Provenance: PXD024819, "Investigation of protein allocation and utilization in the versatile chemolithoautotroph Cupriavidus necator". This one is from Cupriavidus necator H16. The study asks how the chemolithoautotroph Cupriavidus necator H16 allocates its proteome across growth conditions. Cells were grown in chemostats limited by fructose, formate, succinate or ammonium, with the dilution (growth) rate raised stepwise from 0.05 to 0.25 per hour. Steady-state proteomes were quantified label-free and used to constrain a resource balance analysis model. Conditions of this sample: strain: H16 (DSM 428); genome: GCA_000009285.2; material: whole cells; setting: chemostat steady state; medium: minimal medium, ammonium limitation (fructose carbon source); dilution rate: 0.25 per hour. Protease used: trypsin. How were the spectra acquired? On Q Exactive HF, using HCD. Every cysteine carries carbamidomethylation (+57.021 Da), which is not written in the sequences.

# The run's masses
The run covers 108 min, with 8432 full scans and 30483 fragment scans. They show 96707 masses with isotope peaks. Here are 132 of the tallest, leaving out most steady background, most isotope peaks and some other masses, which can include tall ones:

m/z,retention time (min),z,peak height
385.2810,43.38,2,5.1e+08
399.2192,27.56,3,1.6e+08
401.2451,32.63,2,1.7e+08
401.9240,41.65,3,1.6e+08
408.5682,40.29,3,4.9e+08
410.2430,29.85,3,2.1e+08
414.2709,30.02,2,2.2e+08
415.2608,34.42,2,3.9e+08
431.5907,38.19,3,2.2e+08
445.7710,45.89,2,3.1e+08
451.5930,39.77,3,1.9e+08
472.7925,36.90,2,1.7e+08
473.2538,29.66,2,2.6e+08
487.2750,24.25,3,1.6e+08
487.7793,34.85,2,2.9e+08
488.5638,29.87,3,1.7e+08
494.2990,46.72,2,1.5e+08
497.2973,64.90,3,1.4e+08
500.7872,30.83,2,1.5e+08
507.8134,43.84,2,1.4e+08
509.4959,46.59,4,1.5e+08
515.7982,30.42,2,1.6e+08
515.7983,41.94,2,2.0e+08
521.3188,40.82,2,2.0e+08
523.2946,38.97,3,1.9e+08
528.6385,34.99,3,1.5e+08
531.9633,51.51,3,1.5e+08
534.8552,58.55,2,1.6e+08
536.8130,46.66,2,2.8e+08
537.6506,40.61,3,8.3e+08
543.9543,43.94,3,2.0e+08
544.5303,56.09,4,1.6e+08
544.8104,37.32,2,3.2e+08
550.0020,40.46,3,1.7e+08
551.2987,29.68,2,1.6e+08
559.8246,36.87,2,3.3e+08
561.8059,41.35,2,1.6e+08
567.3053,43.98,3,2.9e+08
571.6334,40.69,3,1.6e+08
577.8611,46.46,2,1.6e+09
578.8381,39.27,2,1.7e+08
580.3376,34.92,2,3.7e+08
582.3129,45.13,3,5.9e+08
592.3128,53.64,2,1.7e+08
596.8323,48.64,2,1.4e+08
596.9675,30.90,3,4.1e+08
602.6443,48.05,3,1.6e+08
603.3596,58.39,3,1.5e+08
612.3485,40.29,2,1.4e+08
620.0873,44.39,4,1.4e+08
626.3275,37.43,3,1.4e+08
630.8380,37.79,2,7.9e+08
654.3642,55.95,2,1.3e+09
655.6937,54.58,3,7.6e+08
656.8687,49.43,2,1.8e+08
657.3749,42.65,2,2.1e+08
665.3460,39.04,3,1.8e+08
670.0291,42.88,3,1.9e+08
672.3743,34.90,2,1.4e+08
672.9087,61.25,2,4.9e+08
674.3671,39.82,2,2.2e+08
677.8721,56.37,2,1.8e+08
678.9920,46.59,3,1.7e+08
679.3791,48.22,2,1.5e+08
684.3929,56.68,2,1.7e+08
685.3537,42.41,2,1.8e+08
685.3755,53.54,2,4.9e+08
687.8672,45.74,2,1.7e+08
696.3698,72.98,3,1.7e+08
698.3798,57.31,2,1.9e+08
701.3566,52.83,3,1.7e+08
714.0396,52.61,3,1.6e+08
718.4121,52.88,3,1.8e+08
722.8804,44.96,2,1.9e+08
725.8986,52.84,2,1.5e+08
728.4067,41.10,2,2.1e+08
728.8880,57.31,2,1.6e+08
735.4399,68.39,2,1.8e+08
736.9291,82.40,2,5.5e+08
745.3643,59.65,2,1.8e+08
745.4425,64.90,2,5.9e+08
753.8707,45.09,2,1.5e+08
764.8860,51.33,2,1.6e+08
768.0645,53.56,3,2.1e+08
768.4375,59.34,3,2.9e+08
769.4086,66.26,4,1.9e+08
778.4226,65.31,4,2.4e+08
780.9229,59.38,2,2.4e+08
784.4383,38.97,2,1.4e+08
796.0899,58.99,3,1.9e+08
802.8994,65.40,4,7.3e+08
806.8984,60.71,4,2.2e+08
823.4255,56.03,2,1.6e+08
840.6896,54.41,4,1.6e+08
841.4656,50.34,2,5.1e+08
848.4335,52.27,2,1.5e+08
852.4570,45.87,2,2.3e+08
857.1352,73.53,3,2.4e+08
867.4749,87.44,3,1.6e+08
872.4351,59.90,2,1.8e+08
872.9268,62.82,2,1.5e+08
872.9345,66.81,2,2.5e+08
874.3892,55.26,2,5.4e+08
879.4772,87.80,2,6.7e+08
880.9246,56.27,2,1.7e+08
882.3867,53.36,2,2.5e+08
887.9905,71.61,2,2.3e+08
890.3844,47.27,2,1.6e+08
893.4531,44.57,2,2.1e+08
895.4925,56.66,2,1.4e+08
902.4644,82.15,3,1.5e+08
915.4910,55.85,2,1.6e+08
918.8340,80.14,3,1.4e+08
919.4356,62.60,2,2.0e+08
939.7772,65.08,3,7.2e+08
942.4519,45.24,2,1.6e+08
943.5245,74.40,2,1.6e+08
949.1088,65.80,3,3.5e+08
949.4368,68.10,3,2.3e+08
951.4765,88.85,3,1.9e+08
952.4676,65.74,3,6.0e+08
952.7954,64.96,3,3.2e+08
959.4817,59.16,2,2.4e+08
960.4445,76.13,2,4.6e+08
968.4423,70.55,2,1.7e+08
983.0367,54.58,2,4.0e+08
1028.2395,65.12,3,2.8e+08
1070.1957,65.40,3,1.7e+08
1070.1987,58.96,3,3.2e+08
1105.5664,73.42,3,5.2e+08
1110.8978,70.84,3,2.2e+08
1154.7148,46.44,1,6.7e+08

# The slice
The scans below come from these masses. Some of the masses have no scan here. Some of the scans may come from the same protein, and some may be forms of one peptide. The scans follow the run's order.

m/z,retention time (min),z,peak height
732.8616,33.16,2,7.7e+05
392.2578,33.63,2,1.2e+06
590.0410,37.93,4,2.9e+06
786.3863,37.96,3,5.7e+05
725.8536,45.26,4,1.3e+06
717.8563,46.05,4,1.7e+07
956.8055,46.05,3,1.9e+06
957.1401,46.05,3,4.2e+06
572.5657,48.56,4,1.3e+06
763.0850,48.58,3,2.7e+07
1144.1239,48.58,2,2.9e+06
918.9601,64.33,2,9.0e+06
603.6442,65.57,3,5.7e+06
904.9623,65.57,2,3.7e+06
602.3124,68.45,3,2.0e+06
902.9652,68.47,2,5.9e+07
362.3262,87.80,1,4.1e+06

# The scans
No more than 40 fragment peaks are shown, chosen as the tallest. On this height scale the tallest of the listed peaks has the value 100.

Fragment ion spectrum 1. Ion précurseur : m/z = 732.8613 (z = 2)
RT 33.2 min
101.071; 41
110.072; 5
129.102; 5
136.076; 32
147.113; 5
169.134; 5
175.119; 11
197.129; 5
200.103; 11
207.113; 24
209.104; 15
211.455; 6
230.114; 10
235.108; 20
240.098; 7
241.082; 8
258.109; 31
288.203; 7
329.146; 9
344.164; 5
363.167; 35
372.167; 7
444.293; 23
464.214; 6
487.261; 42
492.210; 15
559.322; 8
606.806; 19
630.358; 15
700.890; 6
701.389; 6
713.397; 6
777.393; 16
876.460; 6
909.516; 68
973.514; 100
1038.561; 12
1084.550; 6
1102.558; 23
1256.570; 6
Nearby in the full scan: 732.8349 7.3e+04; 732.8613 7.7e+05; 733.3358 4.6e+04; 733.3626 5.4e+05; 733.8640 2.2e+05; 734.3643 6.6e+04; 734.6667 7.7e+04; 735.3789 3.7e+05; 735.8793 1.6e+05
Likeliest peptide: YAQEPVM[Oxidation]ADGVLR, near certain, 99%
From: Phosphogluconate dehydratase (edd1, Q0KCF2)
Identified fragments: 973.51 y9, 909.52 y9-64, 487.26 y9^2, 101.07 imm(Q), 363.17 b3, 136.08 imm(Y), 258.11 int(QE), 207.11 a2, 444.29 y4, 1102.56 y10, 235.11 b2, 606.81 y11-18^2, 777.39 y7, 630.36 y6, 492.21 b4, 1038.56 y10-64, 175.12 y1, 200.10 int(AQ), 230.11 int(QE-28), 329.15 int(AQE), 559.32 y5, 240.10 int(QE-18), 288.20 y2, 464.21 a4, 1084.55 y10-18, 876.46 y8, 713.40 y7-64, 197.13 int(PV), 169.13 int(PV-28), 344.16 int(PVM[Oxidation])

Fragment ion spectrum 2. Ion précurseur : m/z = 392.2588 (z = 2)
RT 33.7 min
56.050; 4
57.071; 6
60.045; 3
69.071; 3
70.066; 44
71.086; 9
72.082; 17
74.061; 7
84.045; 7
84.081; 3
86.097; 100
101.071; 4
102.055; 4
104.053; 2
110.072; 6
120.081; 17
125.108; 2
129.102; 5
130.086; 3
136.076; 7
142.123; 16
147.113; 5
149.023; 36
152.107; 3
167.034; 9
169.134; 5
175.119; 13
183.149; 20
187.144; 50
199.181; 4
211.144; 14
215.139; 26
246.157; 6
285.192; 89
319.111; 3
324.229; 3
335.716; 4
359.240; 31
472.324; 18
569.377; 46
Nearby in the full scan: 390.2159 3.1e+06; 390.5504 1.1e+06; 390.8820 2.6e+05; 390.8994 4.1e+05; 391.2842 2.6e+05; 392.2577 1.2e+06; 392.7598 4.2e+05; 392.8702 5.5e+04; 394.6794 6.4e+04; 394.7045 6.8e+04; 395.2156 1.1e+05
Likeliest peptide: ITPLLAR, near certain, 99%
From: Phosphogluconate dehydratase (edd1, Q0KCF2)
Identified fragments: 86.10 imm(L/I), 285.19 y5^2, 187.14 a2, 569.38 y5, 70.07 imm(P), 359.24 y3, 215.14 b2, 183.15 int(PL-28), 472.32 y4, 211.14 int(PL), 175.12 y1, 74.06 imm(T), 246.16 y2, 335.72 y6^2, 324.23 int(PLL)

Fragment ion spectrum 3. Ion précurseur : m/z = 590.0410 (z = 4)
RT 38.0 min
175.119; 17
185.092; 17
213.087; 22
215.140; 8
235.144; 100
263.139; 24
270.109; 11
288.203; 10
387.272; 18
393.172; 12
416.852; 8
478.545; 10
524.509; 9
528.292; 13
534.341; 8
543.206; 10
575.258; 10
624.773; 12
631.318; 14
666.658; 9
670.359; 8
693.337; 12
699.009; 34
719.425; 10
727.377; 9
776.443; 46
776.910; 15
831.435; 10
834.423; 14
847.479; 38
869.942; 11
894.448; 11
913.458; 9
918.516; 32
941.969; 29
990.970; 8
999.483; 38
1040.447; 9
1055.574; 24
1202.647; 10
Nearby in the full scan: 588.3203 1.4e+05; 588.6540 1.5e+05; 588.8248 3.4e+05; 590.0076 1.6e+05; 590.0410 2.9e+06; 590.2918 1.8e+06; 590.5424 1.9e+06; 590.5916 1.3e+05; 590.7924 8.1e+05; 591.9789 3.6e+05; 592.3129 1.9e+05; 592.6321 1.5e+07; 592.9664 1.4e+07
Likeliest peptide: VYPN[Deamidated]GSADVNHFHAAGGAGFVIR, very likely, 90%
From: Phosphogluconate dehydratase (edd1, Q0KCF2)
Identified fragments: 235.14 a2, 776.44 y8, 999.48 y20^2, 847.48 y9, 699.01 y21^3, 918.52 y10, 941.97 y19^2, 263.14 b2, 1055.57 y11, 213.09 int(PN[Deamidated]), 387.27 y3, 175.12 y1, 185.09 int(PN[Deamidated]-28), 776.91 y15^2, 834.42 y16^2, 528.29 y11^2, 869.94 y17^2, 270.11 int(PN[Deamidated]G), 543.21 int(PN[Deamidated]GSAD), 719.43 y7, 1202.65 y12, 288.20 y2, 727.38 y14^2, 913.46 y18^2, 666.66 y20^3, 524.51 y21^4, 990.97 y20-17^2, 670.36 y13^2, 534.34 y4

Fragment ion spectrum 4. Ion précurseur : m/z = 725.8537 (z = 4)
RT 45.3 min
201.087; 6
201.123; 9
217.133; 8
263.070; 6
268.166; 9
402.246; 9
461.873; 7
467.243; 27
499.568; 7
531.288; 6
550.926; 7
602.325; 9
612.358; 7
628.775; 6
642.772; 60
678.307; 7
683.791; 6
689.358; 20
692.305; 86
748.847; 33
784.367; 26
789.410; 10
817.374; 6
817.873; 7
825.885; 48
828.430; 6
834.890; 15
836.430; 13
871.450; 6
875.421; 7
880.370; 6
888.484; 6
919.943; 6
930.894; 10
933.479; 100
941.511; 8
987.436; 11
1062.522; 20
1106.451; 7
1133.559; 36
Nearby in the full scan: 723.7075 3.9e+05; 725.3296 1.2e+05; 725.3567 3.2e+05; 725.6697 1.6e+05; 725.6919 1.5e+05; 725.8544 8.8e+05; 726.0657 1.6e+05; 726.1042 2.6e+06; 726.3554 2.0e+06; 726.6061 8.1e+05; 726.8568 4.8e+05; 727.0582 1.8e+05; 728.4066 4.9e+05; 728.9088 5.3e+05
Likeliest peptide: W[Dioxidation]RDGAAHSGDAQVLATVAEPFSAEGGLR, long shot, 30%
From: Phosphogluconate dehydratase (edd1, Q0KCF2), if the peptide is right
Identified fragments: 933.48 y9, 692.31 b13^2, 642.77 b12^2, 825.89 b16-18^2, 1133.56 y11, 748.85 b14^2, 467.24 y9^2, 784.37 b15^2, 1062.52 y10, 689.36 y7, 834.89 b16^2, 836.43 y8, 201.12 int(TV), 602.33 y6, 402.25 y4, 461.87 b13^3, 875.42 b17-18^2, 499.57 b14^3, 201.09 int(AE), 531.29 y5, 683.79 b13-17^2, 919.94 b18^2

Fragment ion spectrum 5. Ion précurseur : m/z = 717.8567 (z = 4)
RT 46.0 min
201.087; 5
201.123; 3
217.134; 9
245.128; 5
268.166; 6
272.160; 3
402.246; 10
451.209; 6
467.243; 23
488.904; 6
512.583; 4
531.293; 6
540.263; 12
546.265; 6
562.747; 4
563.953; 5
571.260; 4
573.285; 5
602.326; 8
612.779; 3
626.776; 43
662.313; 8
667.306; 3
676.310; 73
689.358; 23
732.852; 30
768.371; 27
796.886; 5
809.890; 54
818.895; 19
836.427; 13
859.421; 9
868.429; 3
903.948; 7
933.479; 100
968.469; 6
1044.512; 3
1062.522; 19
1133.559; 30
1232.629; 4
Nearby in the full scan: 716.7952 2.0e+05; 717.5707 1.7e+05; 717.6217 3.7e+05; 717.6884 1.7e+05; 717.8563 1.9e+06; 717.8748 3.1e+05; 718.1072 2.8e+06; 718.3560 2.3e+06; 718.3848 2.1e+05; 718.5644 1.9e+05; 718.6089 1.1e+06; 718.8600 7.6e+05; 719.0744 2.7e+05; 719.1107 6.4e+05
Likeliest peptide: WRDGAAHSGDAQVLATVAEPFSAEGGLR, near certain, 99%
From: Phosphogluconate dehydratase (edd1, Q0KCF2)
Identified fragments: 933.48 y9, 676.31 b13^2, 809.89 b16-18^2, 626.78 b12^2, 1133.56 y11, 732.85 b14^2, 768.37 b15^2, 467.24 y9^2, 689.36 y7, 1062.52 y10, 818.90 b16^2, 836.43 y8, 402.25 y4, 217.13 int(PF-28), 859.42 b17-18^2, 602.33 y6, 903.95 b18^2, 531.29 y5, 451.21 b13^3, 488.90 b14^3, 968.47 b19^2, 546.27 b16^3, 201.09 int(AE), 245.13 int(PF), 512.58 b15^3, 1232.63 y12, 562.75 b11^2, 868.43 b17^2, 667.31 b13-18^2, 1044.51 y10-18, 201.12 int(TV), 272.16 int(ATV)

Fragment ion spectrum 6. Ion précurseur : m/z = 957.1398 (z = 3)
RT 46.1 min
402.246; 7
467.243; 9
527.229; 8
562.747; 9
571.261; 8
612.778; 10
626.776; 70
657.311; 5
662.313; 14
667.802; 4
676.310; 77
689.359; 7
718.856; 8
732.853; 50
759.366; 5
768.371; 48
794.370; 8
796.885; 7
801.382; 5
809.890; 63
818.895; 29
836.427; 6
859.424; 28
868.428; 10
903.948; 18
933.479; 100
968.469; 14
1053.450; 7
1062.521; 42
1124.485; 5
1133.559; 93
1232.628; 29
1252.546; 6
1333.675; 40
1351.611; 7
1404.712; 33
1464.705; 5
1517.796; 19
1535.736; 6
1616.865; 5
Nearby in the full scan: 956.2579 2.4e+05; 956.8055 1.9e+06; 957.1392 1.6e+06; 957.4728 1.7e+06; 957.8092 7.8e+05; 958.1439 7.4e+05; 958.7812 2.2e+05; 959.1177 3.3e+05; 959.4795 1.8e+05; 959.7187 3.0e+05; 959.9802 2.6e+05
Likeliest peptide: WRDGAAHSGDAQVLATVAEPFSAEGGLR as its M+1 isotope, near certain, 99%
From: Phosphogluconate dehydratase (edd1, Q0KCF2)
Identified fragments: 933.48 y9, 1133.56 y11, 676.31 b13^2, 626.78 b12^2, 809.89 b16-18^2, 732.85 b14^2, 768.37 b15^2, 1062.52 y10, 1333.68 y13, 1404.71 y14, 1232.63 y12, 818.90 b16^2, 859.42 b17-18^2, 1517.80 y15, 903.95 b18^2, 968.47 b19^2, 868.43 b17^2, 467.24 y9^2, 562.75 b11^2, 527.23 b10^2, 794.37 b7, 1053.45 b10, 689.36 y7, 402.25 y4, 1351.61 b13, 1252.55 b12, 836.43 y8, 1535.74 b15, 1464.71 b14, 657.31 b6, 759.37 b15-18^2, 1124.49 b11, 1616.87 y16, 667.80 b13-17^2

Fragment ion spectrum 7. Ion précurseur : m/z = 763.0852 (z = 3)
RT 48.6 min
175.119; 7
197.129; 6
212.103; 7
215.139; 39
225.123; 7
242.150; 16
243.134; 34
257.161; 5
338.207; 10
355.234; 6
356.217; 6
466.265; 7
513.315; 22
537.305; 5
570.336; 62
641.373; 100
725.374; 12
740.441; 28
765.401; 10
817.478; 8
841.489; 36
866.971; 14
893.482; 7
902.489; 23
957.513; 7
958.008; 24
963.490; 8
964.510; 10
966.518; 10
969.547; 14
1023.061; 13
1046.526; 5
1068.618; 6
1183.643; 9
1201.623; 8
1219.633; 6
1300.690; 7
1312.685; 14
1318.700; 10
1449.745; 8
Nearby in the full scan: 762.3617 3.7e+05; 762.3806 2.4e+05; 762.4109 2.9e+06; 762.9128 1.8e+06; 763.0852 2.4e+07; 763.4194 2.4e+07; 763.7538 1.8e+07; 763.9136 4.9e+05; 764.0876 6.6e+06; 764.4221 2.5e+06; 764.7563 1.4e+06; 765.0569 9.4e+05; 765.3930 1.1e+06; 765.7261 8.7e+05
Likeliest peptide: ELLQAGLLHEDVQTVAGPGLAR, near certain, 99%
From: Phosphogluconate dehydratase (edd1, Q0KCF2)
Identified fragments: 641.37 y7, 570.34 y6, 215.14 a2, 841.49 y9, 243.13 b2, 740.44 y8, 958.01 y19-17^2, 902.49 y18^2, 513.32 y5, 242.15 int(LQ), 866.97 y17^2, 969.55 y10, 1312.69 y13, 1023.06 y20^2, 725.37 y14^2, 765.40 b14-18^2, 1318.70 b12, 338.21 b3-18, 966.52 y19^2, 1183.64 y12, 1449.75 y14, 1201.62 b11-18, 957.51 y19-18^2, 225.12 b2-18, 212.10 int(GPG), 1300.69 b12-18, 466.27 b4-18, 175.12 y1, 893.48 y18-18^2, 356.22 b3, 1068.62 y11, 355.23 int(LLQ), 1219.63 b11, 537.31 b5-18, 257.16 y5^2

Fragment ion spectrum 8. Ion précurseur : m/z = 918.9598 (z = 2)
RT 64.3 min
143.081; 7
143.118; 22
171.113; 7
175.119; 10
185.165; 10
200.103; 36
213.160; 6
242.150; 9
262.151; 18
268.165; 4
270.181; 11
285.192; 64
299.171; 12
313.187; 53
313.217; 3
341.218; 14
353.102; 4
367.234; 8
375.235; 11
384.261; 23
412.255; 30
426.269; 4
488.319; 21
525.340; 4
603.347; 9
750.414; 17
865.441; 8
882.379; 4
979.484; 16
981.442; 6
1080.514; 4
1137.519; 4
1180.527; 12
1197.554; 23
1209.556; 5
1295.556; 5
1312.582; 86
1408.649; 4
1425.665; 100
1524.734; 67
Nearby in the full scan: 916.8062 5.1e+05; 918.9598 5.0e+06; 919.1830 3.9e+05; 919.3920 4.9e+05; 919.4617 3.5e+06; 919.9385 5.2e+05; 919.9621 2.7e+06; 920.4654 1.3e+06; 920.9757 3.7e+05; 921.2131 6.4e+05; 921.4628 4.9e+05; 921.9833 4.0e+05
Likeliest peptide: AAGIVIDW[Dioxidation]NDFDLLSR, very likely, 90%
From: Phosphogluconate dehydratase (edd1, Q0KCF2)
Identified fragments: 1425.67 y11, 1312.58 y10, 1524.73 y12, 285.19 a4, 313.19 b4, 200.10 b3, 412.26 b5, 1197.55 y9, 384.26 a5, 143.12 int(GI-28), 488.32 y4, 262.15 y2, 750.41 y6, 979.48 y8, 341.22 int(AGIV), 1180.53 y9-17, 375.24 y3, 270.18 int(GIV), 185.17 int(IV-28), 175.12 y1, 603.35 y5, 242.15 int(AGI), 865.44 y7, 143.08 b2, 171.11 int(GI), 213.16 int(IV), 1295.56 y10-17, 1408.65 y11-17, 525.34 b6

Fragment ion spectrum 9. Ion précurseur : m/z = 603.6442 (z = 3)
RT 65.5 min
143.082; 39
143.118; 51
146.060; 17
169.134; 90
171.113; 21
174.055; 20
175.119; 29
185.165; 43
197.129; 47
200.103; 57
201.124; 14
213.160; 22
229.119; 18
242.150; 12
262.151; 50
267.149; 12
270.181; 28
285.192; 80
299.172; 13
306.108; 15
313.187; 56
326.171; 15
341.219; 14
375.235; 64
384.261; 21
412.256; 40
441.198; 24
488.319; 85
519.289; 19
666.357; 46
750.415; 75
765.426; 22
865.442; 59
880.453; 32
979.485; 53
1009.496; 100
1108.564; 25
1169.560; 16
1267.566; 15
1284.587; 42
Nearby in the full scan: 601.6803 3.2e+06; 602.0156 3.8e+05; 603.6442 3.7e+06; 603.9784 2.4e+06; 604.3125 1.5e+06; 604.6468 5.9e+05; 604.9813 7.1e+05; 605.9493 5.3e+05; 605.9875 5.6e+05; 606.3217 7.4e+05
Relative to scan 8, the neutral mass is about 27.99 Da lighter. Recurring here: that scan's b5, y1, y2, y3, y4, y6, y7 and y8. Moved by the same mass: scan 8's y9 to 1169.56, y10 to 1284.59.
Likeliest peptide: AAGIVIDW[Trp->Kynurenin]NDFDLLSR, very likely, 90%
From: Phosphogluconate dehydratase (edd1, Q0KCF2)
Identified fragments: 488.32 y4, 285.19 a4, 750.42 y6, 375.24 y3, 865.44 y7, 200.10 b3, 313.19 b4, 979.49 y8, 143.12 int(GI-28), 262.15 y2, 185.17 int(IV-28), 1284.59 y10, 412.26 b5, 143.08 b2, 175.12 y1, 270.18 int(GIV), 213.16 int(IV), 171.11 int(GI), 384.26 a5, 229.12 int(ID), 1169.56 y9, 306.11 int(DW[Trp->Kynurenin]), 1267.57 y10-17, 341.22 int(AGIV), 201.12 int(LS), 242.15 int(AGI)

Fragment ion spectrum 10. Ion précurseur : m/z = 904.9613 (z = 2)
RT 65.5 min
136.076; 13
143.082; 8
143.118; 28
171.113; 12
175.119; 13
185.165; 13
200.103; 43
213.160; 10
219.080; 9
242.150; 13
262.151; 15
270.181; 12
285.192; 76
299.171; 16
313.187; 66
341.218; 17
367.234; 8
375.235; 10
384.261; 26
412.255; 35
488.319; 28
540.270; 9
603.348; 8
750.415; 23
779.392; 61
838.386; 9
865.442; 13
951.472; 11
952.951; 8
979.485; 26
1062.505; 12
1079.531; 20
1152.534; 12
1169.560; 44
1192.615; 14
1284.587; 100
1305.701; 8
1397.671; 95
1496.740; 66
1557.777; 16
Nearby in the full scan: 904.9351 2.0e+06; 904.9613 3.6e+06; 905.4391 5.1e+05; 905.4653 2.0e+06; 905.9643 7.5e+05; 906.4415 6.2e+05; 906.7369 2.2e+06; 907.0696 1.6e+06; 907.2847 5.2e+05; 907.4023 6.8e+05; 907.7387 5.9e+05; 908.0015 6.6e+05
The same neutral mass as scan 9, in a different charge state and at about the same time. Recurring here: scan 9's y2, y3, y4, y6, y7, y8, y9 and y10.
Likeliest peptide: AAGIVIDW[Trp->Kynurenin]NDFDLLSR, very likely, 90%
From: Phosphogluconate dehydratase (edd1, Q0KCF2)
Identified fragments: 1284.59 y10, 1397.67 y11, 285.19 a4, 1496.74 y12, 313.19 b4, 1169.56 y9, 200.10 b3, 412.26 b5, 488.32 y4, 143.12 int(GI-28), 384.26 a5, 979.49 y8, 750.42 y6, 341.22 int(AGIV), 262.15 y2, 242.15 int(AGI), 175.12 y1, 185.17 int(IV-28), 865.44 y7, 270.18 int(GIV), 1152.53 y9-17, 171.11 int(GI), 213.16 int(IV), 375.24 y3, 143.08 b2, 603.35 y5

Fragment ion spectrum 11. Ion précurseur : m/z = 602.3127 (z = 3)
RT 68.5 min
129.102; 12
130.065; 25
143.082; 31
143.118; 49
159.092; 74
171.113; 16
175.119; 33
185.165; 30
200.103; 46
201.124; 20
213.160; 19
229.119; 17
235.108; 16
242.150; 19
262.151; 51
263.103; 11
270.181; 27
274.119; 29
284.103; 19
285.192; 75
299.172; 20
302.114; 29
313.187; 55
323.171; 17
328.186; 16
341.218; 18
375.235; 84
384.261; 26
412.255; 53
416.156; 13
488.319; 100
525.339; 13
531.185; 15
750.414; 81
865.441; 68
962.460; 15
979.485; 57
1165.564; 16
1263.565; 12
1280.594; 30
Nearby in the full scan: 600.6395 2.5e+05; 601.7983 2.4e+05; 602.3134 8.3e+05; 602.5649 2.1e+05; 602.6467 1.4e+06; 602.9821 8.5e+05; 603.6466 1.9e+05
Against scan 10, the neutral mass is about 3.99 Da lighter. Shared peaks include that scan's b5, y1, y2, y3, y4, y6, y7 and y8. Shifted by that mass: that scan's y9 to 1165.56, y10 to 1280.59.
Likeliest peptide: AAGIVIDWNDFDLLSR, near certain, 99%
From: Phosphogluconate dehydratase (edd1, Q0KCF2)
Identified fragments: 488.32 y4, 375.24 y3, 750.41 y6, 285.19 a4, 159.09 imm(W), 865.44 y7, 979.49 y8, 313.19 b4, 412.26 b5, 262.15 y2, 143.12 int(GI-28), 200.10 b3, 175.12 y1, 143.08 b2, 1280.59 y10, 185.17 int(IV-28), 302.11 int(DW), 274.12 int(DW-28), 270.18 int(GIV), 384.26 a5, 201.12 int(LS), 213.16 int(IV), 242.15 int(AGI), 341.22 int(AGIV), 229.12 int(ID), 1165.56 y9, 235.11 int(DF-28), 171.11 int(GI), 328.19 int(VID), 962.46 y8-17, 531.19 int(DWND), 416.16 int(DWN), 525.34 b6, 1263.57 y10-17, 263.10 int(DF)

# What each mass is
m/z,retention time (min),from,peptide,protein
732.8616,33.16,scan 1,YAQEPVM[Oxidation]ADGVLR,edd1
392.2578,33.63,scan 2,ITPLLAR,edd1
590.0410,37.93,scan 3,VYPN[Deamidated]GSADVNHFHAAGGAGFVIR,edd1
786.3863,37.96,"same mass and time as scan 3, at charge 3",VYPN[Deamidated]GSADVNHFHAAGGAGFVIR,edd1
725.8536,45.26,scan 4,W[Dioxidation]RDGAAHSGDAQVLATVAEPFSAEGGLR (only a guess),"edd1, if the peptide is right"
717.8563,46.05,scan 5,WRDGAAHSGDAQVLATVAEPFSAEGGLR,edd1
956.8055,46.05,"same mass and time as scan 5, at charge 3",WRDGAAHSGDAQVLATVAEPFSAEGGLR,edd1
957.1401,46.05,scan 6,WRDGAAHSGDAQVLATVAEPFSAEGGLR as its M+1 isotope,edd1
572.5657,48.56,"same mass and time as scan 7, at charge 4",ELLQAGLLHEDVQTVAGPGLAR,edd1
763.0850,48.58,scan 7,ELLQAGLLHEDVQTVAGPGLAR,edd1
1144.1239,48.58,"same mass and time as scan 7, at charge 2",ELLQAGLLHEDVQTVAGPGLAR,edd1
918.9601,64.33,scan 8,AAGIVIDW[Dioxidation]NDFDLLSR,edd1
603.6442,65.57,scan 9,AAGIVIDW[Trp->Kynurenin]NDFDLLSR,edd1
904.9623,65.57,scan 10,AAGIVIDW[Trp->Kynurenin]NDFDLLSR,edd1
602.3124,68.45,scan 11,AAGIVIDWNDFDLLSR,edd1
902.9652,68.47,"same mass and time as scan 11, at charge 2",AAGIVIDWNDFDLLSR,edd1
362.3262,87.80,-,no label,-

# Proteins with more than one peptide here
- Scans 1, 2, 3, 5, 6, 7, 8, 9, 10 and 11: 6 peptides of Phosphogluconate dehydratase (edd1, Q0KCF2). These scans cover residues 317-425 of its 631 residues. Scan 4 may belong here too.